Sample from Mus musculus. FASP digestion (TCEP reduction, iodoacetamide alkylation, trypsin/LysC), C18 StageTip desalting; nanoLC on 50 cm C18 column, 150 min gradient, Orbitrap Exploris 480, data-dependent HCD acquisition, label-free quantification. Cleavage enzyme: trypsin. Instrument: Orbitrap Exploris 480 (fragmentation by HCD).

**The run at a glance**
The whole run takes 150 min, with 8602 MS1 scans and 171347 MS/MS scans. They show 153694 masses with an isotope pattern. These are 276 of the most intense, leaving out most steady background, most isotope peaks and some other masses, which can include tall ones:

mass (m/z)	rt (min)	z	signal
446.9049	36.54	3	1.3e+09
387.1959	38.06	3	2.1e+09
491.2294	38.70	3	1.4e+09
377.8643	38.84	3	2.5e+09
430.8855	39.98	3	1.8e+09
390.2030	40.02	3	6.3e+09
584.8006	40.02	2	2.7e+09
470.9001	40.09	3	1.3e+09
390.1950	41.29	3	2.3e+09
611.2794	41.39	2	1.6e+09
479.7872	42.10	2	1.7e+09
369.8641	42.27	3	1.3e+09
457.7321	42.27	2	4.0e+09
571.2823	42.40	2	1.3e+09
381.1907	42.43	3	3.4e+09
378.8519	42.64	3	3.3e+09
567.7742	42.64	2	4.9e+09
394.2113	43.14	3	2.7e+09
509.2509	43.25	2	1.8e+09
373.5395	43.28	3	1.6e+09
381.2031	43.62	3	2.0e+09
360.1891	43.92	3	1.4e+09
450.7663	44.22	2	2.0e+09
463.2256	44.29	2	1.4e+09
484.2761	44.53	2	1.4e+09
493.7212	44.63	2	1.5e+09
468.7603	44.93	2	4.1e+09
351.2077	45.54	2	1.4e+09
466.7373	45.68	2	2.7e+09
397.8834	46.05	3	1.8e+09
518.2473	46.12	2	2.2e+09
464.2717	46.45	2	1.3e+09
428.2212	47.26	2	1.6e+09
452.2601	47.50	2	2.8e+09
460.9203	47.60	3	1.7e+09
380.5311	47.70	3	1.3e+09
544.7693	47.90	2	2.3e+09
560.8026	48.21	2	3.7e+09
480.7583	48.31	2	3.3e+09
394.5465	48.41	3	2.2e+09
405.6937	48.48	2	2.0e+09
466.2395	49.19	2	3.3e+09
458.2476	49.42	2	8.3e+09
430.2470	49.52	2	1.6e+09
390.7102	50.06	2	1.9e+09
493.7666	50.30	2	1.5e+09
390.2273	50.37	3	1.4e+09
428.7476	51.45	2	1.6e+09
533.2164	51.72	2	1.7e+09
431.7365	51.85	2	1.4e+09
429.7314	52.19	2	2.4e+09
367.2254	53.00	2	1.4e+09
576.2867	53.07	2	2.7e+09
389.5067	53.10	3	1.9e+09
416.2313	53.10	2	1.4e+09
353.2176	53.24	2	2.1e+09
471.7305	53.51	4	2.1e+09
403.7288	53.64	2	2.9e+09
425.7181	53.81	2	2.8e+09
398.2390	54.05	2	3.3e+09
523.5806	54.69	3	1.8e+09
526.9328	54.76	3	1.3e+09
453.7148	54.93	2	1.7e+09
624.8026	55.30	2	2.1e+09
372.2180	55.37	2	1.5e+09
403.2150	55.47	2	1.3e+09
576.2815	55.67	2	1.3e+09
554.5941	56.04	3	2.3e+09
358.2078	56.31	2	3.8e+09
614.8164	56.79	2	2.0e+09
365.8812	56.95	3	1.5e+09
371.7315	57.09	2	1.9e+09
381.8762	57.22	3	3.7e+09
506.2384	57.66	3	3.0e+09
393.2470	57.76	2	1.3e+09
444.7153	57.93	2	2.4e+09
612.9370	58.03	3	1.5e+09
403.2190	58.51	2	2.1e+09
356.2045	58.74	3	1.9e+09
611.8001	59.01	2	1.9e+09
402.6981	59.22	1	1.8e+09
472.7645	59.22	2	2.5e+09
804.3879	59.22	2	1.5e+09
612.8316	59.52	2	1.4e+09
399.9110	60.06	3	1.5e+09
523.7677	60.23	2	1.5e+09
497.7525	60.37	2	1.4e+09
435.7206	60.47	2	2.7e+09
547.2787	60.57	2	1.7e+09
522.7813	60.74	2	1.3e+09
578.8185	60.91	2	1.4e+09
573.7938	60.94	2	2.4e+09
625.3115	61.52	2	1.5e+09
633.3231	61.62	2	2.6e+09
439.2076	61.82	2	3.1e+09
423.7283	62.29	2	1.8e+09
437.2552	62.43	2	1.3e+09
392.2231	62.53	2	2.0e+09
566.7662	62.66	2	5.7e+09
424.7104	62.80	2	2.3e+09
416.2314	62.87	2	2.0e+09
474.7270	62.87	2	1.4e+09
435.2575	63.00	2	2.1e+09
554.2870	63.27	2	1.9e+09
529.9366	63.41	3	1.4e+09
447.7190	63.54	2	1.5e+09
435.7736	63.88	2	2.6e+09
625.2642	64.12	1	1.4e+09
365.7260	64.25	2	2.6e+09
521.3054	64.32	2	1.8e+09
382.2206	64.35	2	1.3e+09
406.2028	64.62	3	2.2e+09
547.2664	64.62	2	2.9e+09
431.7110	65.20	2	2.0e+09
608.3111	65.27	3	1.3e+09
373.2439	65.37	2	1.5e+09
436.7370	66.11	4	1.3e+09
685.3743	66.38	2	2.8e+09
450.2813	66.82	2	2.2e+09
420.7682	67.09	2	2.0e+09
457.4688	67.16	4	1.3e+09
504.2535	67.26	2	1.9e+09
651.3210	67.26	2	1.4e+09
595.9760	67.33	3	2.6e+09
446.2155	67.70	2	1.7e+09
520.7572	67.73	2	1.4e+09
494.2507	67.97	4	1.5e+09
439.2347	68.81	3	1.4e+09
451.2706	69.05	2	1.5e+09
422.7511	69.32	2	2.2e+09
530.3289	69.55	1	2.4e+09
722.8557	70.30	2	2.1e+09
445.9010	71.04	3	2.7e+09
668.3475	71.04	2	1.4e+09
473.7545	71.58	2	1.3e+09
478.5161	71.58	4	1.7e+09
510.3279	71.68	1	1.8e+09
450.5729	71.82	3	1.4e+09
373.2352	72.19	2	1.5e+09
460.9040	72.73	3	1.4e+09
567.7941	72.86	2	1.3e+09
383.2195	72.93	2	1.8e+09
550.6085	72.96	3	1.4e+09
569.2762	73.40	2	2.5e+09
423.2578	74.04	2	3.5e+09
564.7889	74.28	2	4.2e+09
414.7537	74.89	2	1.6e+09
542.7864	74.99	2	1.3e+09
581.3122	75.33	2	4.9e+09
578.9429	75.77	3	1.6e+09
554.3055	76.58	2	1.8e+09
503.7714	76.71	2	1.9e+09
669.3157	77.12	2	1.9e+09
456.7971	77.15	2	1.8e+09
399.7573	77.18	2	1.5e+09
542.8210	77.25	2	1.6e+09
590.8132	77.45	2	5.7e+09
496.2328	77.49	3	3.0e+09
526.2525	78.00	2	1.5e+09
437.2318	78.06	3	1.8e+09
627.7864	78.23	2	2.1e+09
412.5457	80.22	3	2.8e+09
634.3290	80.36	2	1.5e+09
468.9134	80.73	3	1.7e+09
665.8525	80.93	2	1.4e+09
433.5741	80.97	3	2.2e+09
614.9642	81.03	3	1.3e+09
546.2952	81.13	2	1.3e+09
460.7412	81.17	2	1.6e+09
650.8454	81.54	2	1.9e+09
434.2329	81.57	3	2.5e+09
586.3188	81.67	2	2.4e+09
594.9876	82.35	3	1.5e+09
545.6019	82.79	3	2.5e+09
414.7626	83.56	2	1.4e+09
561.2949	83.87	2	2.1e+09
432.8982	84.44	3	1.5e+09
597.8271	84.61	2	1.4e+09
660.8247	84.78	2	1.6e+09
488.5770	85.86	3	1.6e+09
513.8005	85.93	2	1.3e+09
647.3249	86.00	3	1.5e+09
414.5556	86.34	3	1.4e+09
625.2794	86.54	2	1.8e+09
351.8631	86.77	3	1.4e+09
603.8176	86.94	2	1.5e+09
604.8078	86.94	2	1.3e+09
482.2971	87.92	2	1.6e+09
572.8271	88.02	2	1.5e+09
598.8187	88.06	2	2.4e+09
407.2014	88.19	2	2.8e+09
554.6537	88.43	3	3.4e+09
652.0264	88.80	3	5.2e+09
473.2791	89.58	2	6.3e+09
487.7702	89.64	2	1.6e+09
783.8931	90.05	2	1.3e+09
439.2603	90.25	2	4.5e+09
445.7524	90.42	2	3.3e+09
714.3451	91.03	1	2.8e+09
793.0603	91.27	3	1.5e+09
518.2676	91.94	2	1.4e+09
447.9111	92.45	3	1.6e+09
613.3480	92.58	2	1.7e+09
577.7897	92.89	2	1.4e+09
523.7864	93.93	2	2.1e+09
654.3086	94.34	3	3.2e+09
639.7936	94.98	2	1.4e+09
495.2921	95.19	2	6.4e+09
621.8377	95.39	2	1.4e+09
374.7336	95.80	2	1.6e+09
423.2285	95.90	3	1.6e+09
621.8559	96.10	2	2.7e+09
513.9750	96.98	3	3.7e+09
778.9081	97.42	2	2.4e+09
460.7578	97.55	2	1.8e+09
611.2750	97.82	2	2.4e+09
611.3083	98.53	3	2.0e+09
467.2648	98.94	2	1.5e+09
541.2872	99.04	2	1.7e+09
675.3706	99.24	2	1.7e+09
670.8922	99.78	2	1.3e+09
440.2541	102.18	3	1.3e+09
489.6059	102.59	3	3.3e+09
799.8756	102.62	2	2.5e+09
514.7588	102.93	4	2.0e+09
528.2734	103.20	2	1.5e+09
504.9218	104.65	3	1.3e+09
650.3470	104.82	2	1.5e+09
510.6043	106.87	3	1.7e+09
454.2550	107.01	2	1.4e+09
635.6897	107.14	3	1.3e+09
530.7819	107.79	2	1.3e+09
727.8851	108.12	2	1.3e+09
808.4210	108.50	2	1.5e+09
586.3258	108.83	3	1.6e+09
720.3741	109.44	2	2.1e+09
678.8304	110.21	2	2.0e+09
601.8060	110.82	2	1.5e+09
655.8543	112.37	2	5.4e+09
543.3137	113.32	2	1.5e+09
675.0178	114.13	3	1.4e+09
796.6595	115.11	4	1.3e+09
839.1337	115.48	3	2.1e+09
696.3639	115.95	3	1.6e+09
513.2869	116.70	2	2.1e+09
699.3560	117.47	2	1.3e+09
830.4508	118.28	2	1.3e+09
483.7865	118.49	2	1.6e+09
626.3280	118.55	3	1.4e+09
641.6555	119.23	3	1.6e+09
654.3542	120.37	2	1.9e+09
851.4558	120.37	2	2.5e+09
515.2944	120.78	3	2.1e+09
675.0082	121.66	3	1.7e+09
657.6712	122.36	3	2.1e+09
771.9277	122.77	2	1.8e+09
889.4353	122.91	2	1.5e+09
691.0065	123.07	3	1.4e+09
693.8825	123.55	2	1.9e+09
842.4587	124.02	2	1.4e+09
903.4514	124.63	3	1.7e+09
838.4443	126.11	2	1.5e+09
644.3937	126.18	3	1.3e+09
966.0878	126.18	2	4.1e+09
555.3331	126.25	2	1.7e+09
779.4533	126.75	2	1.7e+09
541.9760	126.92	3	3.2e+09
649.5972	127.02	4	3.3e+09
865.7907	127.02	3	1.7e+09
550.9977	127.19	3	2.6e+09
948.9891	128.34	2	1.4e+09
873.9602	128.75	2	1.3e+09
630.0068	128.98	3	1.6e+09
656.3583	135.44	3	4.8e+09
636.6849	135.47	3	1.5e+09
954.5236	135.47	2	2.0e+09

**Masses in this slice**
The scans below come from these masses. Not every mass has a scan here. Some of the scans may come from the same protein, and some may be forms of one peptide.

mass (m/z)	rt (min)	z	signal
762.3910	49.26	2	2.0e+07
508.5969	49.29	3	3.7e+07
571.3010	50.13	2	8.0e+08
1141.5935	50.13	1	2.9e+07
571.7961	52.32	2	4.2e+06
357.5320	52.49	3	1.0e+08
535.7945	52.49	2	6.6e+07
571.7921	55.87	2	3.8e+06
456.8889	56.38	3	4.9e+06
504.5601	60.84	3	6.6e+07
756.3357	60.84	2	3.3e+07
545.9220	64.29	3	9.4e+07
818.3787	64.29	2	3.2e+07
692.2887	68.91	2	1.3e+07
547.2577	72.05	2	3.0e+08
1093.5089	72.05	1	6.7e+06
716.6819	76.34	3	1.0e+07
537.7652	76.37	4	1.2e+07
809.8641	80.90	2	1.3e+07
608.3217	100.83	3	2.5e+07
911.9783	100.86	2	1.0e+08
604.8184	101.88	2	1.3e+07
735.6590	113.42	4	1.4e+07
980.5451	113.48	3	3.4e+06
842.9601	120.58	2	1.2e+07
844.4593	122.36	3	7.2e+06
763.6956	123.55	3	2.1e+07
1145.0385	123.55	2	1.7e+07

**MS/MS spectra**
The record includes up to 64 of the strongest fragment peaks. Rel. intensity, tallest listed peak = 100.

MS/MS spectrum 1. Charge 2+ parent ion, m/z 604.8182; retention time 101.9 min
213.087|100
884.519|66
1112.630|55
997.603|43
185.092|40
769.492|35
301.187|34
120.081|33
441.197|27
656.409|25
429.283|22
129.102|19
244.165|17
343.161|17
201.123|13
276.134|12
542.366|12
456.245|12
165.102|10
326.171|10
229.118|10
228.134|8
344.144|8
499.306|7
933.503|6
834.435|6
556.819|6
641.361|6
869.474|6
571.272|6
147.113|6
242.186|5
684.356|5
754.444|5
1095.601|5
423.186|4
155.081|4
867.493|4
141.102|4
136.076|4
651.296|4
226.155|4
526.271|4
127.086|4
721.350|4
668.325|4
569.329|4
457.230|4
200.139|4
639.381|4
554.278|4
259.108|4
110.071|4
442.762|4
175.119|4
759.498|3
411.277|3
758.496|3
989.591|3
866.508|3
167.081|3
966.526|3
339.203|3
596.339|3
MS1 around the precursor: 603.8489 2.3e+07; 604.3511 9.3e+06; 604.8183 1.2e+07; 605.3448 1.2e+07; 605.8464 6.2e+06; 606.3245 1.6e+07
Annotated peaks:
- y_1 +K, 147.113
- y_2 +P, 244.165
- y_6, 721.350
- y_7 +L, 834.435
- y_8 +V, 933.503
- b_2 +FQ, 276.134
- y_1-H2O, 129.102
- y_2-H2O, 226.155
- b_2-NH3, 259.108
- imm(F), 120.081
Peptide candidates:
1. FQVLDFTNPK, strong, 90%

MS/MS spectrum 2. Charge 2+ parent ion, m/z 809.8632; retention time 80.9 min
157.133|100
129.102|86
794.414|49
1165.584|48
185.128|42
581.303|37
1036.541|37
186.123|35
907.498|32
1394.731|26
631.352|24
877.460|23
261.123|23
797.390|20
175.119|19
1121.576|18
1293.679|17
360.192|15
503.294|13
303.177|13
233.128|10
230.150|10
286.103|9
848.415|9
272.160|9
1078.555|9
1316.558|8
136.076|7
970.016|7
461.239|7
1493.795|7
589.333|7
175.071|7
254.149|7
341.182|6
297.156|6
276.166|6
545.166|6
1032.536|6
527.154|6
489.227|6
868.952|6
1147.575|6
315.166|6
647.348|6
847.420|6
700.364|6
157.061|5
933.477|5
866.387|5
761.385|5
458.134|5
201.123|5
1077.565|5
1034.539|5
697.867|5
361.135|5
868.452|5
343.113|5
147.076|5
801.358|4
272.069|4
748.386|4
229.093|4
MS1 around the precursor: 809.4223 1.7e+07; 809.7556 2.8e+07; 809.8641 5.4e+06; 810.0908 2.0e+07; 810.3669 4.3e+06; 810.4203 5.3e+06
Annotated peaks:
- y_1 +R, 175.119
- y_2 +Q, 303.177
- y_9++, 581.303
- b_2 +[Gln->pyro-Glu]-QC[Carbamidomethyl], 272.069
- b_4 +AD, 458.134
- b_5 +S, 545.166
- b_11, 1316.558
- y_6-NH3, 797.390
- b_5-H2O, 527.154
- p-NH3++, 801.358
Peptide candidates:
1. [Gln->pyro-Glu]-QC[Carbamidomethyl]ADSFIPREEQR, strong, 90%
Probable second peptide in the scan: ALSSEGKPYVTKEELYQNLTR/3 at m/z 809.42, with b_2 185.128, b_3 272.160, y_2 276.166, y_4 503.294, y_5 631.352, y_6 794.414, y_7 907.498, b_10 1032.536, y_8 1036.541, y_9 1165.584, y_10 1293.679, y_11 1394.731, y_12 1493.795

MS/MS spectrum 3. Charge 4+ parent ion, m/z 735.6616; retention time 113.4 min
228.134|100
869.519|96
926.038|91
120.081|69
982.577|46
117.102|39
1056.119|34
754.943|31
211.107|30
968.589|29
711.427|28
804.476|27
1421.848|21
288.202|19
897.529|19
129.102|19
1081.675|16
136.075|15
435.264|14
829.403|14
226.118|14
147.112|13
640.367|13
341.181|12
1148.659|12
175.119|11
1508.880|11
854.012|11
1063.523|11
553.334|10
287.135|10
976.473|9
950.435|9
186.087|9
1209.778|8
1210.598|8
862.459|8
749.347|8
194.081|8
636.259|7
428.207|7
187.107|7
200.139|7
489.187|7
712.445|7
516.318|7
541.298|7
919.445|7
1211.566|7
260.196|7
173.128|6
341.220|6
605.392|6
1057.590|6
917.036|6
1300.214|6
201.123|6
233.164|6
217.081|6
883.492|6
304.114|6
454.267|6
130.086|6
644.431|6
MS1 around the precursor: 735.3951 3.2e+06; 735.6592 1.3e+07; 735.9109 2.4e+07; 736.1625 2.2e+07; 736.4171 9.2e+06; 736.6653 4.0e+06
Annotated peaks:
- y_1 +R, 175.119
- y_2 +I, 288.202
- y_4 +VE, 516.318
- y_7 +PQK, 869.519
- y_7++, 435.264
- y_8 +V, 968.589
- y_9 +I, 1081.675
- y_10 +K, 1209.778
- y_10++, 605.392
- y_12 +PD, 1421.848
- y_12++, 711.427
- y_13 +S, 1508.880
- y_13++, 754.943
- y_14++ +V, 804.476
- y_15++ +V, 854.012
- y_16++ +S, 897.529
- y_17++ +G, 926.038
- y_18++ +L, 982.577
- y_19++ +F, 1056.119
- y_21++ +GQ, 1148.659
- y_24++ +SDT, 1300.214
- b_2 +VQ, 228.134
- b_3 +I, 341.220
- b_8, 829.403
- b_9 +F, 976.473
- y_17-H2O++, 917.036
- b_2-NH3, 211.107
- a_2, 200.139
- internal IS-CO, 173.128
- internal GQ, 186.087
- internal SV, 187.107
- internal IS, 201.123
- internal DT, 217.081
- internal PQ, 226.118
- internal TGQ, 287.135
- internal SDT, 304.114
- internal PDK, 341.181
- internal PDKI, 454.267
- internal PDKIV, 553.334
- imm(F), 120.081
Peptide candidates:
1. VQISDTGQFLGSVVSPDKIVPQKVEIR, very strong, 99%

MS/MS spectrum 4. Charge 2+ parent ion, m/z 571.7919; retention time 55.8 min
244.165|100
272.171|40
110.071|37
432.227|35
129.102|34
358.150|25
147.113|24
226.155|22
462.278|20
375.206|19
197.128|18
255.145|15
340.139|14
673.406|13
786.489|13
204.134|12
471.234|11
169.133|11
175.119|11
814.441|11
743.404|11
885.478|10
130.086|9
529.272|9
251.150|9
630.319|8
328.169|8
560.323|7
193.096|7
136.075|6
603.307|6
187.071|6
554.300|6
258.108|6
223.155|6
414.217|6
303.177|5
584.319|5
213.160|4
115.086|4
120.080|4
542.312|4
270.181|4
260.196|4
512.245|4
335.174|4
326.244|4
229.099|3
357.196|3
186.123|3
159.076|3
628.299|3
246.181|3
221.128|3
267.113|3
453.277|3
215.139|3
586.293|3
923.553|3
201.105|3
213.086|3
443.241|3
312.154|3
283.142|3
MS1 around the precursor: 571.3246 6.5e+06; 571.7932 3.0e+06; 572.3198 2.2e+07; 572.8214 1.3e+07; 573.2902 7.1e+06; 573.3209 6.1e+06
Annotated peaks:
- y_1 +R, 175.119
- y_2 +Q, 303.177
- y_4 +PE, 529.272
- y_5 +T, 630.319
- y_6 +L, 743.404
- y_7 +A, 814.441
- y_8 +A, 885.478
- y_8++, 443.241
- b_2 +AN[Deamidated], 187.071
- b_3 +A, 258.108
- y_4-NH3, 512.245
- a_2, 159.076
Peptide candidates:
1. AN[Deamidated]AAALTPEQR, very strong, 98%

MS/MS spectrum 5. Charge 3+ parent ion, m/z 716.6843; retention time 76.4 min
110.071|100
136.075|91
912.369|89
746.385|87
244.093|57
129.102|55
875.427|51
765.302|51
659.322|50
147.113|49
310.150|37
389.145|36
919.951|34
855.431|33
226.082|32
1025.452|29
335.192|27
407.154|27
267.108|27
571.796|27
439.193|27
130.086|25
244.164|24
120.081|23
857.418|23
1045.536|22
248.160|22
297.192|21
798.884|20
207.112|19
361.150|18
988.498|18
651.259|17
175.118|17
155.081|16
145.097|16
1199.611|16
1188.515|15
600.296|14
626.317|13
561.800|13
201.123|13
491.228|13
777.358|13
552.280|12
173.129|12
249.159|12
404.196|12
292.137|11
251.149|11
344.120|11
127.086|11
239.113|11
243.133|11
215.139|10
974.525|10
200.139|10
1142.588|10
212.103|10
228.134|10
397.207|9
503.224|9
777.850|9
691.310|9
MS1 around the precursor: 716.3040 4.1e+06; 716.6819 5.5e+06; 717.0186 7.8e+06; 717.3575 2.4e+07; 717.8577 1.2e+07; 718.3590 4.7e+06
Annotated peaks:
- y_1 +K, 147.113
- y_2 +T, 248.160
- y_3 +S, 335.192
- y_9++, 561.800
- y_10++ +E, 626.317
- y_13++ +MVD, 798.884
- y_14++ +I, 855.431
- y_15++ +E, 919.951
- y_16++ +H, 988.498
- y_16+++, 659.322
- b_3 +TAH, 310.150
- b_4 +E, 439.193
- b_5 +I, 552.280
- b_13++, 777.358
- y_1-H2O, 129.102
- y_1-NH3, 130.086
- b_2-H2O, 155.081
- b_3-H2O, 292.137
- a_2, 145.097
- imm(H), 110.071
- imm(F), 120.081
Peptide candidates:
1. TAHEIMVDEERQNFLSTK, very strong, 99%
Probable second peptide in the scan: AYGPGIEPTGNMVK/2 at m/z 717.36, with y_7 746.385, y_8 875.427, y_10 1045.536, y_11 1142.588, y_12 1199.611

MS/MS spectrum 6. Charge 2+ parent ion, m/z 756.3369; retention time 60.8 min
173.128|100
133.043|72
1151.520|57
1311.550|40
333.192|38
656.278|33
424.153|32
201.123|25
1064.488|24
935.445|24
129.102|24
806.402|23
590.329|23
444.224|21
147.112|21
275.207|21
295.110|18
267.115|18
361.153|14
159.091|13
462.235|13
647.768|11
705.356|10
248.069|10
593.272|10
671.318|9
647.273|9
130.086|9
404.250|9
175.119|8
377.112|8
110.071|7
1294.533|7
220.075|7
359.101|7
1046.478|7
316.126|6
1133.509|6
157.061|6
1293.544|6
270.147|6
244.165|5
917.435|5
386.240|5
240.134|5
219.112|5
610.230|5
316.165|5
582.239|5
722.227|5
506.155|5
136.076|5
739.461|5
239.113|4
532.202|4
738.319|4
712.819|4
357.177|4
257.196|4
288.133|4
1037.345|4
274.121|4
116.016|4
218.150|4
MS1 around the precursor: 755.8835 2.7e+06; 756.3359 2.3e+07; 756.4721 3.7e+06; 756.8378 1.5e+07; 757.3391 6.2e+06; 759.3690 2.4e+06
Annotated peaks:
- y_1 +K, 147.112
- y_2 +K, 275.207
- y_3 +E, 404.250
- y_4 +W, 590.329
- y_5 +D, 705.356
- y_6 +T, 806.402
- y_7 +E, 935.445
- y_8 +E, 1064.488
- y_9 +S, 1151.520
- y_10 +C[Carbamidomethyl], 1311.550
- y_10++, 656.278
- y_11++ +L, 712.819
- b_2 +SL, 201.123
- b_3 +C[Carbamidomethyl], 361.153
- y_1-H2O, 129.102
- y_1-NH3, 130.086
- y_2-H2O, 257.196
- y_3-H2O, 386.240
- y_7-H2O, 917.435
- y_8-H2O, 1046.478
- y_9-H2O, 1133.509
- y_10-H2O, 1293.544
- y_10-NH3, 1294.533
- y_10-H2O++, 647.273
- y_10-NH3++, 647.768
- a_2, 173.128
- internal C[Carbamidomethyl]S-CO, 220.075
- internal C[Carbamidomethyl]S, 248.069
- internal LC[Carbamidomethyl], 274.121
- internal WE-CO, 288.133
- internal WE, 316.126
- internal C[Carbamidomethyl]SE-H2O, 359.101
- internal C[Carbamidomethyl]SE, 377.112
- internal WEK, 444.224
- internal C[Carbamidomethyl]SEE, 506.155
- internal ETDW, 532.202
- imm(C(cam)), 133.043
- imm(W), 159.091
Peptide candidates:
1. SLC[Carbamidomethyl]SEETDWEKK, very strong, 99%

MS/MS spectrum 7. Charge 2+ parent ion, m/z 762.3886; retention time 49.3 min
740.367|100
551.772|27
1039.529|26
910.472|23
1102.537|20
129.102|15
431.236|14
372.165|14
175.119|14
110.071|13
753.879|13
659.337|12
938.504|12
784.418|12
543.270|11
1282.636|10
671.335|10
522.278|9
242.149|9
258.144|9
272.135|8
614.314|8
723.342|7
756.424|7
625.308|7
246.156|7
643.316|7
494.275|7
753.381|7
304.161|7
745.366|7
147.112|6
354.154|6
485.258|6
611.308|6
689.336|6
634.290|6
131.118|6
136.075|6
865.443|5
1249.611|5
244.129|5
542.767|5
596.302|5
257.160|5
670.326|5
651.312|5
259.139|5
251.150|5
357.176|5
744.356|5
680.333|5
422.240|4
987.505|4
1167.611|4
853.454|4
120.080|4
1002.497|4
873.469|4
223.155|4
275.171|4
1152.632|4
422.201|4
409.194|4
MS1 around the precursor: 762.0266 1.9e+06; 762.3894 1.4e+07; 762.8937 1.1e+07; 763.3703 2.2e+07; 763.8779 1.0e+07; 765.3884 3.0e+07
Annotated peaks:
- y_1 +K, 147.112
- y_2 +Q, 275.171
- y_3 +F, 422.240
- y_5 +ND, 651.312
- y_7 +TL, 865.443
- y_8 +H, 1002.497
- b_2 +RD, 272.135
- b_3 +H, 409.194
- b_4 +L, 522.278
- b_5 +H, 659.337
- b_7 +TL, 873.469
- b_8 +N, 987.505
- b_9 +D, 1102.537
- b_9++, 551.772
- b_10 +F, 1249.611
- b_10++, 625.308
- b_11++ +Q, 689.336
- y_1-H2O, 129.102
- y_2-H2O, 257.160
- y_2-NH3, 258.144
- b_8-H2O++, 485.258
- b_9-H2O++, 542.767
- b_11-H2O++, 680.333
- p-H2O++, 753.381
- p-NH3++, 753.879
- imm(H), 110.071
- imm(F), 120.080
Peptide candidates:
1. RDHLHTLNDFQK, very strong, 99%

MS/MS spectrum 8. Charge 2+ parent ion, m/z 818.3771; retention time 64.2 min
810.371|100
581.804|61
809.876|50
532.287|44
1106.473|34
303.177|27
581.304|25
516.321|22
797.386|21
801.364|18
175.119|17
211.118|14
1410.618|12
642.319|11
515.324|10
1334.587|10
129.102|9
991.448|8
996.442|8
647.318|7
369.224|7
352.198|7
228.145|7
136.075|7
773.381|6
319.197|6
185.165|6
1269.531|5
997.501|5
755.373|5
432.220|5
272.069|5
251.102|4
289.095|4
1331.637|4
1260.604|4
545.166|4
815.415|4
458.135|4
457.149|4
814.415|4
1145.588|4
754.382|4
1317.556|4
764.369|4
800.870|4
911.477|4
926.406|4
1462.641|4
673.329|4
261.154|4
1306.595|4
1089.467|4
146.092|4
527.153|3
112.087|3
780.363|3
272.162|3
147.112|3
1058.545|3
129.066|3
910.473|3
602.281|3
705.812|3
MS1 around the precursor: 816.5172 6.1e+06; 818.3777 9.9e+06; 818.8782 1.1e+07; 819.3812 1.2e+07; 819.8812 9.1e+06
Compared with scan 2, the neutral mass is about 17.03 Da heavier. Recurring here: that scan's y_1, y_2 and y_9++. Shifted by that mass: scan 2's b_2 to 289.095.
Annotated peaks:
- y_1 +R, 175.119
- y_2 +Q, 303.177
- y_3 +E, 432.220
- y_6 +PRE, 814.415
- y_9++ +SFI, 581.304
- b_2 +QC[Carbamidomethyl], 289.095
- y_6-NH3, 797.386
- y_7-NH3, 910.473
- b_2-NH3, 272.069
- b_4-H2O, 457.149
- b_4-NH3, 458.135
- b_5-NH3, 545.166
- imm(R-NH3), 112.087
- y_6 13C, 815.415
- y_7-NH3 13C, 911.477
Peptide candidates:
1. QC[Carbamidomethyl]ADSFIPREEQR, very strong, 99%

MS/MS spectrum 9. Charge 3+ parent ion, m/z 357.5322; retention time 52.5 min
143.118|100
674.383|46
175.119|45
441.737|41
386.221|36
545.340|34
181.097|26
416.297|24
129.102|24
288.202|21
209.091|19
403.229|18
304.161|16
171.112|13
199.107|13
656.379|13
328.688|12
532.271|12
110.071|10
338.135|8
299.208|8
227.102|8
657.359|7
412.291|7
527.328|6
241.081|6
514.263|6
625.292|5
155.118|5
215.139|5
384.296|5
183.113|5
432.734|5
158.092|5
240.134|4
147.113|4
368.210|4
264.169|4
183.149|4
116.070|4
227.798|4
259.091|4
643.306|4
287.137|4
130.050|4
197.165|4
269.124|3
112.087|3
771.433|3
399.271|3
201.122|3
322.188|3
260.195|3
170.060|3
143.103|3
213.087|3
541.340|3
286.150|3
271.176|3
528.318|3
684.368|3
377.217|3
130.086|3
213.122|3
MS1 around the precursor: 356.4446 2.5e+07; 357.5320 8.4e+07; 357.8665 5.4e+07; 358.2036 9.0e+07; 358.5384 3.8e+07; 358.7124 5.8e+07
Annotated peaks:
- y_1 +R, 175.119
- y_2 +L, 288.202
- y_3 +K, 416.297
- y_4 +E, 545.340
- y_5 +E, 674.383
- y_6 +P, 771.433
- y_6++, 386.221
- b_2 +GL, 171.112
- y_1-NH3, 158.092
- y_2-NH3, 271.176
- y_3-NH3, 399.271
- y_4-H2O, 527.328
- y_4-NH3, 528.318
- y_4-H2O++, 264.169
- y_5-NH3, 657.359
- y_5-H2O++, 328.688
- y_6-H2O++, 377.217
- y_7-H2O++, 441.737
- a_2, 143.118
- internal EP-CO, 199.107
- internal EP-H2O, 209.091
- internal EP, 227.102
- internal EE-H2O, 241.081
- internal EE, 259.091
- imm(R-NH3), 112.087
Peptide candidates:
1. GLEPEEKLR, very strong, 99%

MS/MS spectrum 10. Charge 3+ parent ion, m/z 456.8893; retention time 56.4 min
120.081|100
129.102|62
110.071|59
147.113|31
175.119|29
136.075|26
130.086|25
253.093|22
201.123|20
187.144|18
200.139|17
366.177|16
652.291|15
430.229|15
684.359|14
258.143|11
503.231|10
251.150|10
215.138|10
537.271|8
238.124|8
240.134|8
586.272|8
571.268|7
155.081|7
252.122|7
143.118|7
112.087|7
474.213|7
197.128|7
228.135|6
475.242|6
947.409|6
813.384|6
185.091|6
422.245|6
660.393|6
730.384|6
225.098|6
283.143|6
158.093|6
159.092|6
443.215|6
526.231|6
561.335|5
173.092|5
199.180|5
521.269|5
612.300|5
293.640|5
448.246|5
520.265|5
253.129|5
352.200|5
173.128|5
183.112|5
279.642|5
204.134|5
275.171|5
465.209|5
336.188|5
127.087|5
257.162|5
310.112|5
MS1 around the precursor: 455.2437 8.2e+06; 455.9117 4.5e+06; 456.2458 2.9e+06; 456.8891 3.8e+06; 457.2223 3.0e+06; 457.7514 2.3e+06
Relative to scan 7, the neutral mass is about 155.12 Da lighter. Recurring here: that scan's y_1, y_2 and y_3. Moved by the same mass, divided by the ion's charge: that scan's b_9 to 947.409 (b_8 here), b_9++ to 474.213 (b_8++ here).
Annotated peaks:
- y_1 +K, 147.113
- y_2 +Q, 275.171
- y_3 +F, 422.245
- y_4 +D, 537.271
- y_5 +N[Deamidated], 652.291
- b_2 +DH, 253.093
- b_3 +L, 366.177
- b_4 +H, 503.231
- b_4++, 252.122
- b_8, 947.409
- b_8++, 474.213
- y_1-H2O, 129.102
- y_1-NH3, 130.086
- y_2-H2O, 257.162
- y_2-NH3, 258.143
- b_5-H2O, 586.272
- b_5-H2O++, 293.640
- b_8-H2O++, 465.209
- a_2, 225.098
- a_4, 475.242
- internal TL-CO, 187.144
- internal TL-H2O, 197.128
- internal TL, 215.138
- internal HL, 251.150
- internal LHT, 352.200
- imm(H), 110.071
- imm(F), 120.081
Peptide candidates:
1. DHLHTLN[Deamidated]DFQK, very strong, 99%

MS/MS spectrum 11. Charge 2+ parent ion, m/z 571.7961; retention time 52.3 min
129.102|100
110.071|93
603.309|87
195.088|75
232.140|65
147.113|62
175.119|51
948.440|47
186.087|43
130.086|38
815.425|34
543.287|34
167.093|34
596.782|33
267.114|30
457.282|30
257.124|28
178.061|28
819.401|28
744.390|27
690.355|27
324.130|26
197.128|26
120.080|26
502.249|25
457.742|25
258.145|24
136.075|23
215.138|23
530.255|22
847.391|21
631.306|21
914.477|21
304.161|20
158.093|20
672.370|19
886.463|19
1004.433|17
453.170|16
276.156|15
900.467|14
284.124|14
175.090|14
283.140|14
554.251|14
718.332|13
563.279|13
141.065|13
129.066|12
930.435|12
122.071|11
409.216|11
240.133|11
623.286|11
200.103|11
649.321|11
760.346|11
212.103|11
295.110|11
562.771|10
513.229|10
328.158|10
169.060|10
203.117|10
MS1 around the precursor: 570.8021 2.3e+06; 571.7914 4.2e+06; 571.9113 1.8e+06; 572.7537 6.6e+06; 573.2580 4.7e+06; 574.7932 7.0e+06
Annotated peaks:
- y_1 +R, 175.119
- y_2 +Q[Deamidated], 304.161
- y_4 +PE, 530.255
- y_5 +T, 631.306
- y_6 +L, 744.390
- y_7 +A, 815.425
- y_8 +A, 886.463
- b_2 +AN, 186.087
- b_3 +A, 257.124
- b_4 +A, 328.158
- y_4-NH3, 513.229
- b_2-NH3, 169.060
- a_2, 158.093
- p-NH3++, 563.279
Peptide candidates:
1. ANAAALTPEQ[Deamidated]R, very strong, 99%

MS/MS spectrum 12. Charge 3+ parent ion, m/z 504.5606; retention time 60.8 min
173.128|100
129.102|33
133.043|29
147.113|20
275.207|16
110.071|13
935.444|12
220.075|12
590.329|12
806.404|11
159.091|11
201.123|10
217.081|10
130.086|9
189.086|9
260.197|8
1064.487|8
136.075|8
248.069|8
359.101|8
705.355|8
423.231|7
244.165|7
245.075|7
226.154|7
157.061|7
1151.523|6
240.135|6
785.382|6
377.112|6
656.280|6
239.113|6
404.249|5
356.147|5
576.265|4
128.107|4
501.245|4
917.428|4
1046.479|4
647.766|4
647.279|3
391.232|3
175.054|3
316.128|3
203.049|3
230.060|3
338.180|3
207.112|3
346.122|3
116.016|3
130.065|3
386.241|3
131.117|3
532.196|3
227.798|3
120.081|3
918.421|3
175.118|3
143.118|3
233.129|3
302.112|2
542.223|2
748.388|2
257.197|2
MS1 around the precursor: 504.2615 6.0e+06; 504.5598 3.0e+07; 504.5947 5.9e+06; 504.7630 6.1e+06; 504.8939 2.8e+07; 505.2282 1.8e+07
The same neutral mass as scan 6, at another charge and at about the same time. The peaks in common include scan 6's y_3, y_4, y_5, y_6, y_7, y_8, y_9 and y_10++.
Annotated peaks:
- y_1 +K, 147.113
- y_2 +K, 275.207
- y_3 +E, 404.249
- y_4 +W, 590.329
- y_5 +D, 705.355
- y_6 +T, 806.404
- y_7 +E, 935.444
- y_8 +E, 1064.487
- y_9 +S, 1151.523
- y_9++, 576.265
- y_10++ +C[Carbamidomethyl], 656.280
- b_2 +SL, 201.123
- y_1-H2O, 129.102
- y_1-NH3, 130.086
- y_2-H2O, 257.197
- y_3-H2O, 386.241
- y_7-H2O, 917.428
- y_7-NH3, 918.421
- y_8-H2O, 1046.479
- y_10-H2O++, 647.279
- y_10-NH3++, 647.766
- a_2, 173.128
- internal SE-CO, 189.086
- internal SE, 217.081
- internal C[Carbamidomethyl]S-CO, 220.075
- internal C[Carbamidomethyl]S-H2O, 230.060
- internal C[Carbamidomethyl]S, 248.069
- internal DW, 302.112
- internal WE, 316.128
- internal SEE, 346.122
- internal C[Carbamidomethyl]SE-H2O, 359.101
- internal C[Carbamidomethyl]SE, 377.112
- imm(C(cam)), 133.043
- imm(W), 159.091
Peptide candidates:
1. SLC[Carbamidomethyl]SEETDWEKK, very strong, 99%

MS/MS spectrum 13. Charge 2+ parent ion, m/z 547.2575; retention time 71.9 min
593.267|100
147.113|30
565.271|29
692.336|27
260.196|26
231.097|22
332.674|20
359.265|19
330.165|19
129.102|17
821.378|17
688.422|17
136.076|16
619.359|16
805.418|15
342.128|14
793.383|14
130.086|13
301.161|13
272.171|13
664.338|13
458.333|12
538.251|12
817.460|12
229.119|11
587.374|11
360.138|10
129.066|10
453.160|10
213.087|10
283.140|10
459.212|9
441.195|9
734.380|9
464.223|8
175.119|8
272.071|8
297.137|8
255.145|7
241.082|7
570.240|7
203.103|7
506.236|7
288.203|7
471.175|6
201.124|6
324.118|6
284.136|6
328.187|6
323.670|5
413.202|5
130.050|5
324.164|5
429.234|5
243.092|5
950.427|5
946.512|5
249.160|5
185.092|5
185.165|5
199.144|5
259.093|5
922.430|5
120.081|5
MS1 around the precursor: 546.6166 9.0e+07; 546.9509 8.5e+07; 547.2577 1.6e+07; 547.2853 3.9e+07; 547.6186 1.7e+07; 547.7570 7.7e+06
Annotated peaks:
- y_1 +R, 175.119
- y_2 +P, 272.171
- y_5 +SFI, 619.359
- y_6 +D, 734.380
- y_7 +A, 805.418
- b_3 +QC[Carbamidomethyl]A, 360.138
- y_2-NH3, 255.145
- b_2-NH3, 272.071
- b_3-H2O, 342.128
- p-H2O++, 538.251
- imm(F), 120.081
Peptide candidates:
1. QC[Carbamidomethyl]ADSFIPR, strong, 90%
Probable second peptide in the scan: SGRYEVEETEVVIK/3 at m/z 546.62, with y_1 147.113, y_2 260.196, b_3 301.161, y_3 359.265, y_4 458.333, b_4 464.223, y_5 587.374, b_5 593.267, y_6 688.422, b_6 692.336, y_7 817.460, b_7 821.378, y_8 946.512, b_8 950.427

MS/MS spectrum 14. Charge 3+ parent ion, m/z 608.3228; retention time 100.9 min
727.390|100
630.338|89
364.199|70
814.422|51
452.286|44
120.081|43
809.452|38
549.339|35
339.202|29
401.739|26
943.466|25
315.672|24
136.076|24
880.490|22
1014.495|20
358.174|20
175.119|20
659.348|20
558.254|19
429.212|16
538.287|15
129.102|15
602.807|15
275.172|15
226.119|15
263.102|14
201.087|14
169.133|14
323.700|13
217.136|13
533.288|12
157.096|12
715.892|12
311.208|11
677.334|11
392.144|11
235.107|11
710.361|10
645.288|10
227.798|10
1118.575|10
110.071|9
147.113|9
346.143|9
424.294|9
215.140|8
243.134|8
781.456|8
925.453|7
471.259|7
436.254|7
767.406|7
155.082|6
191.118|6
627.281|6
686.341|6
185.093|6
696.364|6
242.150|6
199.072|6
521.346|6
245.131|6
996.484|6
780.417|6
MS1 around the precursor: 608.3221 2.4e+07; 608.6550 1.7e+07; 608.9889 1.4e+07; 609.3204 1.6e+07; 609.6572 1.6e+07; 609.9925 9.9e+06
Annotated peaks:
- y_1 +R, 175.119
- y_4 +C[Carbamidomethyl]VV, 533.288
- y_5 +P, 630.338
- y_5++, 315.672
- y_6 +P, 727.390
- y_6++, 364.199
- y_7 +S, 814.422
- y_8 +E, 943.466
- y_9 +A, 1014.495
- y_12++ +PPY, 686.341
- b_4, 339.202
- b_5 +L, 452.286
- b_6 +P, 549.339
- b_8 +PY, 809.452
- b_9 +A, 880.490
- y_6-NH3, 710.361
- y_8-H2O, 925.453
- y_9-H2O, 996.484
- y_12-H2O++, 677.334
- a_4, 311.208
- a_5, 424.294
- a_6, 521.346
- a_8, 781.456
- internal PG, 155.082
- internal SP-CO, 157.096
- internal SP, 185.093
- internal AE, 201.087
- internal PGA, 226.119
- internal YA, 235.107
- internal GAL, 242.150
- internal PPY, 358.174
- internal PPYA, 429.212
- internal PGALP, 436.254
- internal LPPY, 471.259
- internal PPYAE, 558.254
- internal PPYAES, 645.288
- imm(Y), 136.076
Peptide candidates:
1. LPGALPPYAESPPC[Carbamidomethyl]VVR, very strong, 98%

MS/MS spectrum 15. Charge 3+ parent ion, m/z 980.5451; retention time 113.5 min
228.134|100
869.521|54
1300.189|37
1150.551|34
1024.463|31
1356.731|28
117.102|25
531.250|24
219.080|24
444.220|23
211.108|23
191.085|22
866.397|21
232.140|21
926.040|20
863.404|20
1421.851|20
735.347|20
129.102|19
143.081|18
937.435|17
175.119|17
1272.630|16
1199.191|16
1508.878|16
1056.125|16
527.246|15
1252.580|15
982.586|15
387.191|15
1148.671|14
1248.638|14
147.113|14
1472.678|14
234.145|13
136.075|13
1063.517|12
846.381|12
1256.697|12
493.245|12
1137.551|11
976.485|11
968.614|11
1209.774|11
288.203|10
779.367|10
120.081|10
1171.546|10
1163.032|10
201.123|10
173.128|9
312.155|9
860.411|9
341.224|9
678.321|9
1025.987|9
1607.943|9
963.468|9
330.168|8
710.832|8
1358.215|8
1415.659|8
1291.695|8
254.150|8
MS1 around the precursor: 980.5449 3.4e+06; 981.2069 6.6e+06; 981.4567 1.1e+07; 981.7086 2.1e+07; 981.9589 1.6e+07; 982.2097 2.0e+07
Same neutral mass as scan 3, at another charge and at about the same time. The peaks in common include that scan's y_10, y_12, y_13, y_17++, y_18++, y_19++, y_21++ and y_24++.
Annotated peaks:
- y_1 +R, 175.119
- y_2 +I, 288.203
- y_7, 869.521
- y_10 +KIV, 1209.774
- y_12 +PD, 1421.851
- y_13 +S, 1508.878
- y_14 +V, 1607.943
- y_17++ +GSV, 926.040
- y_18++ +L, 982.586
- y_19++ +F, 1056.125
- y_21++ +GQ, 1148.671
- y_22++ +T, 1199.191
- y_23++ +D, 1256.697
- y_24++ +S, 1300.189
- y_25++ +I, 1356.731
- b_2 +VQ, 228.134
- b_3 +I, 341.224
- b_9, 976.485
- y_24-NH3++, 1291.695
- b_2-NH3, 211.108
- internal IS-CO, 173.128
- internal IS, 201.123
- imm(F), 120.081
Peptide candidates:
1. VQISDTGQFLGSVVSPDKIVPQKVEIR, very strong, 99%
Probable second peptide in the scan: SMIGEPTNFVHTAHVGSGDLFSGMNSVSSIQNQMQSK/4 at m/z 981.46, with y_1 147.113, b_2 219.080, y_2 234.145, y_4 493.245, y_6 735.347, y_7 863.404, y_9 1063.517, y_10 1150.551

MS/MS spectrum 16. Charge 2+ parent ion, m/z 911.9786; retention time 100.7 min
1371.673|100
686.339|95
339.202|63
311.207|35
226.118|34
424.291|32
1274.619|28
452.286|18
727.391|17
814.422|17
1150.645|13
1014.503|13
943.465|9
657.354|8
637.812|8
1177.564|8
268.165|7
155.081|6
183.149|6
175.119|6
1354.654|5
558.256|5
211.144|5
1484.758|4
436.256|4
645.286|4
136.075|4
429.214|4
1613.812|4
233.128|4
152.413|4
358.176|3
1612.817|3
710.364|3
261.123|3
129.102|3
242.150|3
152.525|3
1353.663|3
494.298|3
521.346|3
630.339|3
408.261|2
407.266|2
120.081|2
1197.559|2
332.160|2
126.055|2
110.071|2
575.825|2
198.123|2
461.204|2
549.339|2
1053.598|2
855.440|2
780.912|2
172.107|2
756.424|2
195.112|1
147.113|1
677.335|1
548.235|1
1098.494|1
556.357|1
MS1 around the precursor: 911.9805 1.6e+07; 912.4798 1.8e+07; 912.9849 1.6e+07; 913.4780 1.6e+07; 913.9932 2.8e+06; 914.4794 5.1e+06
The same neutral mass as scan 14, at another charge and at about the same time. The peaks in common include scan 14's b_6, y_1, y_5, y_6, y_7, y_8, y_9 and y_12++.
Annotated peaks:
- y_1 +R, 175.119
- y_5, 630.339
- y_6 +P, 727.391
- y_7 +S, 814.422
- y_8 +E, 943.465
- y_9 +A, 1014.503
- y_10 +Y, 1177.564
- y_11 +P, 1274.619
- y_11++, 637.812
- y_12 +P, 1371.673
- y_12++, 686.339
- y_13 +L, 1484.758
- y_15 +GA, 1612.817
- y_16++ +P, 855.440
- b_2 +LP, 211.144
- b_3 +G, 268.165
- b_4 +A, 339.202
- b_5 +L, 452.286
- b_6 +P, 549.339
- y_6-NH3, 710.364
- y_12-H2O, 1353.663
- y_12-NH3, 1354.654
- y_12-H2O++, 677.335
- a_2, 183.149
- a_4, 311.207
- a_5, 424.291
- a_6, 521.346
- internal PG, 155.081
- internal PP, 195.112
- internal PGA, 226.118
- internal PY-CO, 233.128
- internal GAL, 242.150
- internal PY, 261.123
- internal PYA, 332.160
- internal PPY, 358.176
- internal PPYA, 429.214
- internal PGALP, 436.256
- internal PYAE, 461.204
- internal PYAES, 548.235
- internal PPYAE, 558.256
- internal PPYAES, 645.286
- imm(Y), 136.075
- y_15 13C, 1613.812
Peptide candidates:
1. LPGALPPYAESPPC[Carbamidomethyl]VVR, very strong, 99%

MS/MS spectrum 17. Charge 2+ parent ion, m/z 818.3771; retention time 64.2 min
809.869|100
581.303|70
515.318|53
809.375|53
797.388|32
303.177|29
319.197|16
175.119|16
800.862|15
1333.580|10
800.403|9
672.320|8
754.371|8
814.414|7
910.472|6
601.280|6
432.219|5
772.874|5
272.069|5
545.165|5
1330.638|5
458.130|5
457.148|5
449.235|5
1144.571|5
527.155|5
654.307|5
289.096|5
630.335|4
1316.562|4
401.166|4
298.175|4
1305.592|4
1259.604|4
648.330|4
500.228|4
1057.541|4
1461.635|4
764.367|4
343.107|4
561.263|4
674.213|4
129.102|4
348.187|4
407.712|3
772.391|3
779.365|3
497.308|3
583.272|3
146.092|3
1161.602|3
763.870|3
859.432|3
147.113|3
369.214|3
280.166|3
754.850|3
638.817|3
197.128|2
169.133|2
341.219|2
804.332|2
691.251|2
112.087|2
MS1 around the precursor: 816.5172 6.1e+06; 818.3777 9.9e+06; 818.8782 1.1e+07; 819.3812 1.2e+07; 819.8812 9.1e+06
The same precursor as scan 8 and at about the same time. The peaks in common include that scan's b_2, y_1, y_2, y_3, y_6 and y_9++.
Annotated peaks:
- y_1 +R, 175.119
- y_2 +Q, 303.177
- y_3 +E, 432.219
- y_4 +E, 561.263
- y_6 +PR, 814.414
- y_6++, 407.712
- y_9 +SFI, 1161.602
- y_9++, 581.303
- y_10++ +D, 638.817
- b_2 +QC[Carbamidomethyl], 289.096
- b_11, 1333.580
- b_12 +Q, 1461.635
- y_6-NH3, 797.388
- y_7-NH3, 910.472
- y_8-NH3, 1057.541
- y_9-NH3, 1144.571
- y_10-NH3, 1259.604
- y_11-NH3, 1330.638
- b_2-NH3, 272.069
- b_3-NH3, 343.107
- b_4-H2O, 457.148
- b_4-NH3, 458.130
- b_5-NH3, 545.165
- b_6-H2O, 691.251
- b_7-H2O, 804.332
- b_11-NH3, 1316.562
- a_11, 1305.592
- p-H2O++, 809.375
- p-NH3++, 809.869
- imm(R-NH3), 112.087
Peptide candidates:
1. QC[Carbamidomethyl]ADSFIPREEQR, very strong, 99%

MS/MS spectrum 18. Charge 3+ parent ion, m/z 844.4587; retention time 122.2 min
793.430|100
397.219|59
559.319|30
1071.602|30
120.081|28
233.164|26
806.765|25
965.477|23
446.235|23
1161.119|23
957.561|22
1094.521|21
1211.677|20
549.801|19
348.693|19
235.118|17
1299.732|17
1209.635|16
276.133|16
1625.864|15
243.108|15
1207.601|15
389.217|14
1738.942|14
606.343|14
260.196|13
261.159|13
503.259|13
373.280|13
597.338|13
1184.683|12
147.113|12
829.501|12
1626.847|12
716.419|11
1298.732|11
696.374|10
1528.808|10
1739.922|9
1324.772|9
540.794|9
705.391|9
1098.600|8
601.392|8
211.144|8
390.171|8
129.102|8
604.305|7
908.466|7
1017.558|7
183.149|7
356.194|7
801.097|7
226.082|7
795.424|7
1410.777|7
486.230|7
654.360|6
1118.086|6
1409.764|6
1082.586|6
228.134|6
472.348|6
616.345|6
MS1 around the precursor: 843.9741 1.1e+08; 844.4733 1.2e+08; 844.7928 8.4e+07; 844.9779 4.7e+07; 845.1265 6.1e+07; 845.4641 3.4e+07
Annotated peaks:
- y_4, 446.235
- y_5 +I, 559.319
- y_6 +H, 696.374
- y_6++, 348.693
- y_7 +P, 793.430
- y_7++, 397.219
- y_8 +D, 908.466
- y_9 +G, 965.477
- y_10 +E, 1094.521
- y_11 +L, 1207.601
- y_11++, 604.305
- y_18++, 1017.558
- y_21++ +SAE, 1161.119
- y_22++ +P, 1209.635
- y_22+++, 806.765
- b_2 +IP, 211.144
- b_11, 1211.677
- b_11++, 606.343
- b_12 +I, 1324.772
- b_16, 1738.942
- b_11-H2O++, 597.338
- a_2, 183.149
- internal PH, 235.118
- internal PSAELR, 654.360
- imm(F), 120.081
Peptide candidates:
1. IPSAELRPLFSILEGDPHISSPR, very strong, 99%
Probable second peptide in the scan: IFQNLNGALDEVILK/2 at m/z 843.97, with y_1 147.113, y_2 260.196, b_2 261.159, y_3 373.280, b_3 389.217, y_4 472.348, b_4 503.259, y_5 601.392, b_5 616.345, y_6 716.419, y_7 829.501, y_9 957.561, y_10 1071.602, y_11 1184.683, y_12 1298.732

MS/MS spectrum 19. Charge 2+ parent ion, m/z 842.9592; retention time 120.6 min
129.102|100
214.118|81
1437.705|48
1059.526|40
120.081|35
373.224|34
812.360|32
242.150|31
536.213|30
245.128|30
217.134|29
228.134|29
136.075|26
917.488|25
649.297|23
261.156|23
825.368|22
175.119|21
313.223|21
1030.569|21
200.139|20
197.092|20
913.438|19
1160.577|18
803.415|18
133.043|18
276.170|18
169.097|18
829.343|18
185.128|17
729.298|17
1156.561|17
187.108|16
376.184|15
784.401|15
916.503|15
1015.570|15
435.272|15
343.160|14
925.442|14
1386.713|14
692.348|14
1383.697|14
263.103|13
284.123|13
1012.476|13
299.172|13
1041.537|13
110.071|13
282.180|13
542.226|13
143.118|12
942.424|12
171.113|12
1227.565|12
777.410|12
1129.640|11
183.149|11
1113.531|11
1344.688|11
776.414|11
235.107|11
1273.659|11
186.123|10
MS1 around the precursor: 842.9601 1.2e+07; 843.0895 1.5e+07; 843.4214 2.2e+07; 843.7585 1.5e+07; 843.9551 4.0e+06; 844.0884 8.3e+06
Annotated peaks:
- y_6, 776.414
- y_9 +PAD, 1059.526
- y_10 +T, 1160.577
- y_11 +L, 1273.659
- y_12 +A, 1344.688
- b_2 +LA, 185.128
- b_3 +G, 242.150
- y_1-H2O, 129.102
- y_2-H2O, 200.139
- y_3-H2O, 313.223
- y_15-H2O++, 777.410
Peptide candidates:
1. LAGVALTPADWQMIAK, strong, 90%
Probable second peptide in the scan: VNIDFEPFKPINTSLYLC[Carbamidomethyl]DNK/3 at m/z 843.09, with b_2 214.118, y_2 261.156, y_3 376.184, y_4 536.213, y_5 649.297, y_6 812.360, y_7 925.442, y_8 1012.476, y_10 1227.565, y_12 1437.705

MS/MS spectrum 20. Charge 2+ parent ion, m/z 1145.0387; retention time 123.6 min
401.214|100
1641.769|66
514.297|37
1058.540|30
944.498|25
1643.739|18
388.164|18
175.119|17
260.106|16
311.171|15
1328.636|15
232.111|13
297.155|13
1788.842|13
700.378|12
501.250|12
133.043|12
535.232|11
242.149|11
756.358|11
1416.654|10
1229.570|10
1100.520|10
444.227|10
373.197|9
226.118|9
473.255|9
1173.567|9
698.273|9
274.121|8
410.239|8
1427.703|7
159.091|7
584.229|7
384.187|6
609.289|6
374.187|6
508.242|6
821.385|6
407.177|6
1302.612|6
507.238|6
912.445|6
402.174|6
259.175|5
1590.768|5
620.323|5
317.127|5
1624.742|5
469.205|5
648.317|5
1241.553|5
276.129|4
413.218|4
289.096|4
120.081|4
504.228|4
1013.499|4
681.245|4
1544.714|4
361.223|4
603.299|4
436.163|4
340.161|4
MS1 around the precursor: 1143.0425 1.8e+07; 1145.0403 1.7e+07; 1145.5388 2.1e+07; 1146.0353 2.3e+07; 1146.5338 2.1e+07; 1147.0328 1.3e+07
Annotated peaks:
- y_1 +R, 175.119
- y_3 +PE, 401.214
- y_4 +I, 514.297
- y_5 +W, 700.378
- y_7 +PF, 944.498
- y_8 +N, 1058.540
- y_9 +D, 1173.567
- y_10 +E, 1302.612
- y_11 +N, 1416.654
- y_12 +Q, 1544.714
- y_13 +P, 1641.769
- y_13++, 821.385
- y_14 +F, 1788.842
- b_3 +GAI, 242.149
- b_5 +C[Carbamidomethyl]V, 501.250
- b_6 +F, 648.317
- y_3-NH3, 384.187
- y_13-NH3, 1624.742
- a_5, 473.255
- a_6, 620.323
- internal PQ, 226.118
- internal C[Carbamidomethyl]V-CO, 232.111
- internal C[Carbamidomethyl]V, 260.106
- internal IC[Carbamidomethyl], 274.121
- internal PQN, 340.161
- internal C[Carbamidomethyl]VF, 407.177
- internal AIC[Carbamidomethyl]V, 444.227
- internal PQNE, 469.205
- internal C[Carbamidomethyl]VFP, 504.228
- internal PQNED, 584.229
- internal PQNEDN, 698.273
- imm(F), 120.081
- imm(C(cam)), 133.043
- imm(W), 159.091
Peptide candidates:
1. GAIC[Carbamidomethyl]VFPQNEDNPFWIPER, very strong, 99%
Probable second peptide in the scan: WGEAGAEYVVESTGVFTTMEK/2 at m/z 1146.03, with y_4 508.242, y_5 609.289, y_6 756.358, y_8 912.445, y_9 1013.499, y_11 1229.570, y_12 1328.636, y_13 1427.703, y_14 1590.768

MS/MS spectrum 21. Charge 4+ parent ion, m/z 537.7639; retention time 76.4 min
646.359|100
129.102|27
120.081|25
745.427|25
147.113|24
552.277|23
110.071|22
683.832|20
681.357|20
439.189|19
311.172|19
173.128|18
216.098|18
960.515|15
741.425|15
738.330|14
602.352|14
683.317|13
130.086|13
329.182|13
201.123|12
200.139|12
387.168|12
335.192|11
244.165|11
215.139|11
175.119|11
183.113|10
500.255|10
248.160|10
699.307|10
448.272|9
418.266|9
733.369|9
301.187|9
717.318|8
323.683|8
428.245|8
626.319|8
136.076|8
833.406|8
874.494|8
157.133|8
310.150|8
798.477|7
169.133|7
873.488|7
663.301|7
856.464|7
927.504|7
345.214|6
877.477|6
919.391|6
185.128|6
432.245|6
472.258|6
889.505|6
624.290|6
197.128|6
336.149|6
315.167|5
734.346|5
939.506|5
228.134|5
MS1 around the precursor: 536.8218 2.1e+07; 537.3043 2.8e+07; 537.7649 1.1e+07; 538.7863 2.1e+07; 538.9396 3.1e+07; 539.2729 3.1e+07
The same neutral mass as scan 5, at another charge and at about the same time. Shared peaks include that scan's b_3, b_4, b_5, y_1, y_2, y_3 and y_10++.
Annotated peaks:
- y_1 +K, 147.113
- y_2 +T, 248.160
- y_3 +S, 335.192
- y_4 +L, 448.272
- y_10++, 626.319
- y_11++ +D, 683.832
- y_12++ +V, 733.369
- b_3 +TAH, 310.150
- b_4 +E, 439.189
- b_5 +I, 552.277
- b_6 +M, 683.317
- y_1-H2O, 129.102
- y_1-NH3, 130.086
- imm(H), 110.071
- imm(F), 120.081
Peptide candidates:
1. TAHEIMVDEERQNFLSTK, very strong, 99%

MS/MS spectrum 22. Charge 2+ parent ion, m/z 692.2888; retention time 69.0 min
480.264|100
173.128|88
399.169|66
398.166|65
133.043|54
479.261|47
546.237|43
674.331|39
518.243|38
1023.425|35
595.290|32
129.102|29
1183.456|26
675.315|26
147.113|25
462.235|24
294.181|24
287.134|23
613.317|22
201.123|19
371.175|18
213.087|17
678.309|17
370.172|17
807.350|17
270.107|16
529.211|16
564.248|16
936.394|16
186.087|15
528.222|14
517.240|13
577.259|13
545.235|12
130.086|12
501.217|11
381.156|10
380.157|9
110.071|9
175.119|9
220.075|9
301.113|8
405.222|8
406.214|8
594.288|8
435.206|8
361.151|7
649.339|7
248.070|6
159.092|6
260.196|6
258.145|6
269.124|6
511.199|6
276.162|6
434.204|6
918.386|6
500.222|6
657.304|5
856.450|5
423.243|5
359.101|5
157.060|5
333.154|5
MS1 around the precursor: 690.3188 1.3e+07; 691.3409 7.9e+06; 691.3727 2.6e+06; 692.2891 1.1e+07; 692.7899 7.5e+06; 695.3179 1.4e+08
Against scan 6, the neutral mass is about 128.10 Da lighter. Recurring here: that scan's b_2, b_3 and y_1. Moved by the same mass: scan 6's y_4 to 462.235 (y_3 here), y_5 to 577.259 (y_4 here), y_6 to 678.309 (y_5 here), y_7 to 807.350 (y_6 here), y_8 to 936.394 (y_7 here).
Annotated peaks:
- y_1 +K, 147.113
- y_3 +WE, 462.235
- y_4 +D, 577.259
- y_5 +T, 678.309
- y_6 +E, 807.350
- y_7 +E, 936.394
- y_8 +S, 1023.425
- y_9 +C[Carbamidomethyl], 1183.456
- b_2 +SL, 201.123
- b_3 +C[Carbamidomethyl], 361.151
- y_1-H2O, 129.102
- y_1-NH3, 130.086
- y_2-H2O, 258.145
- y_7-H2O, 918.386
- a_2, 173.128
- imm(C(cam)), 133.043
- imm(W), 159.092
Peptide candidates:
1. SLC[Carbamidomethyl]SEETDWEK, very strong, 99%

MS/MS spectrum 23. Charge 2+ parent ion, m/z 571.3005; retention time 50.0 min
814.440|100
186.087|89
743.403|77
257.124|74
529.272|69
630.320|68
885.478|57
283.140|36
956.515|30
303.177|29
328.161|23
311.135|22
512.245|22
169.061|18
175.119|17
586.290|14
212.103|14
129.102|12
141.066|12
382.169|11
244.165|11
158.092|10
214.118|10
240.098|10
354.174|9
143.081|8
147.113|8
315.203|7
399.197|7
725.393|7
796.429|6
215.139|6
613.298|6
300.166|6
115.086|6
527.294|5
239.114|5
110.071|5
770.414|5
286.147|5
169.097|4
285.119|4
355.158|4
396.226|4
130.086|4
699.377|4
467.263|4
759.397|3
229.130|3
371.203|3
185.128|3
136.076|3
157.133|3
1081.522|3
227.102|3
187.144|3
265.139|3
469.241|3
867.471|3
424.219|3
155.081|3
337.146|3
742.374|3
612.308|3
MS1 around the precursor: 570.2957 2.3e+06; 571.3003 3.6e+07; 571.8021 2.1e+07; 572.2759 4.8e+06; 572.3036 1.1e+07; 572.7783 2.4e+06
Compared with scan 4, the neutral mass is about 0.98 Da lighter. Recurring here: that scan's y_1, y_2, y_4, y_5, y_6, y_7 and y_8. Shifted by that mass: that scan's b_2 to 186.087, b_3 to 257.124.
Annotated peaks:
- y_1 +R, 175.119
- y_2 +Q, 303.177
- y_4 +PE, 529.272
- y_5 +T, 630.320
- y_6 +L, 743.403
- y_7 +A, 814.440
- y_8 +A, 885.478
- y_9 +A, 956.515
- b_2 +AN, 186.087
- b_3 +A, 257.124
- b_4 +A, 328.161
- b_5 +A, 399.197
- y_2-NH3, 286.147
- y_4-NH3, 512.245
- y_5-H2O, 612.308
- y_5-NH3, 613.298
- y_6-H2O, 725.393
- y_7-H2O, 796.429
- y_8-H2O, 867.471
- b_2-NH3, 169.061
- b_3-H2O, 239.114
- b_3-NH3, 240.098
- b_4-NH3, 311.135
- b_5-NH3, 382.169
- a_2, 158.092
- a_3, 229.130
- a_4, 300.166
- a_5, 371.203
- internal AA-CO, 115.086
- internal AA, 143.081
- internal AL-CO, 157.133
- internal AL, 185.128
- internal LT-CO, 187.144
- internal AAA, 214.118
- internal LT, 215.139
- internal PE, 227.102
- internal PEQ, 355.158
Peptide candidates:
1. ANAAALTPEQR, very strong, 99%

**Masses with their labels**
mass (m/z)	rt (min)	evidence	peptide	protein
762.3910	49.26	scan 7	RDHLHTLNDFQK	gag-pol
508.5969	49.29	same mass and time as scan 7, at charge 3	RDHLHTLNDFQK	gag-pol
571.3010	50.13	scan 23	ANAAALTPEQR	gag-pol
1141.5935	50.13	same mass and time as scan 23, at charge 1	ANAAALTPEQR	gag-pol
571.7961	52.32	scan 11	ANAAALTPEQ[Deamidated]R	gag-pol
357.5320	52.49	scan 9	GLEPEEKLR	gag-pol
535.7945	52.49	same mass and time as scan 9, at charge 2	GLEPEEKLR	gag-pol
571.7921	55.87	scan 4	AN[Deamidated]AAALTPEQR	gag-pol
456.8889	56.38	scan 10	DHLHTLN[Deamidated]DFQK	gag-pol
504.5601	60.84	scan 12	SLC[Carbamidomethyl]SEETDWEKK	gag-pol
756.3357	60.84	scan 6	SLC[Carbamidomethyl]SEETDWEKK	gag-pol
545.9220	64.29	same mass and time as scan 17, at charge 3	QC[Carbamidomethyl]ADSFIPREEQR	gag-pol
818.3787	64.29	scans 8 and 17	QC[Carbamidomethyl]ADSFIPREEQR	gag-pol
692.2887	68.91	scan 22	SLC[Carbamidomethyl]SEETDWEK	gag-pol
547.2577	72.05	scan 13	QC[Carbamidomethyl]ADSFIPR	gag-pol
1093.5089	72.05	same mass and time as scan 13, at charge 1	QC[Carbamidomethyl]ADSFIPR	gag-pol
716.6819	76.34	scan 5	TAHEIMVDEERQNFLSTK	Mrpl1
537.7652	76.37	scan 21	TAHEIMVDEERQNFLSTK	Mrpl1
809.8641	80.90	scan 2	[Gln->pyro-Glu]-QC[Carbamidomethyl]ADSFIPREEQR	gag-pol
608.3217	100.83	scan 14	LPGALPPYAESPPC[Carbamidomethyl]VVR	gag-pol
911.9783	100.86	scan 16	LPGALPPYAESPPC[Carbamidomethyl]VVR	gag-pol
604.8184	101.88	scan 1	FQVLDFTNPK	Mrpl1
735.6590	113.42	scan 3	VQISDTGQFLGSVVSPDKIVPQKVEIR	gag-pol
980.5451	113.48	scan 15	VQISDTGQFLGSVVSPDKIVPQKVEIR	gag-pol
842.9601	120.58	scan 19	LAGVALTPADWQMIAK	gag-pol
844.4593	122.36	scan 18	IPSAELRPLFSILEGDPHISSPR	gag-pol
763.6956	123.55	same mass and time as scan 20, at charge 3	GAIC[Carbamidomethyl]VFPQNEDNPFWIPER	a variant or close relative of gag-pol
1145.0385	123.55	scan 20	GAIC[Carbamidomethyl]VFPQNEDNPFWIPER	a variant or close relative of gag-pol

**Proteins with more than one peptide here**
- Scans 1, 5 and 21: 2 peptides of Large ribosomal subunit protein uL1m (Mrpl1, Q99N96). These scans cover residues 114-123 and 244-261 of its 336 residues.
- Scans 2, 3, 4, 6, 7, 8, 9, 10, 11, 12, 13, 14, 15, 16, 17, 18, 19, 20, 22 and 23: 13 peptides of Putative gag-pol protein (gag-pol, Q1W5W7) or of its close relatives.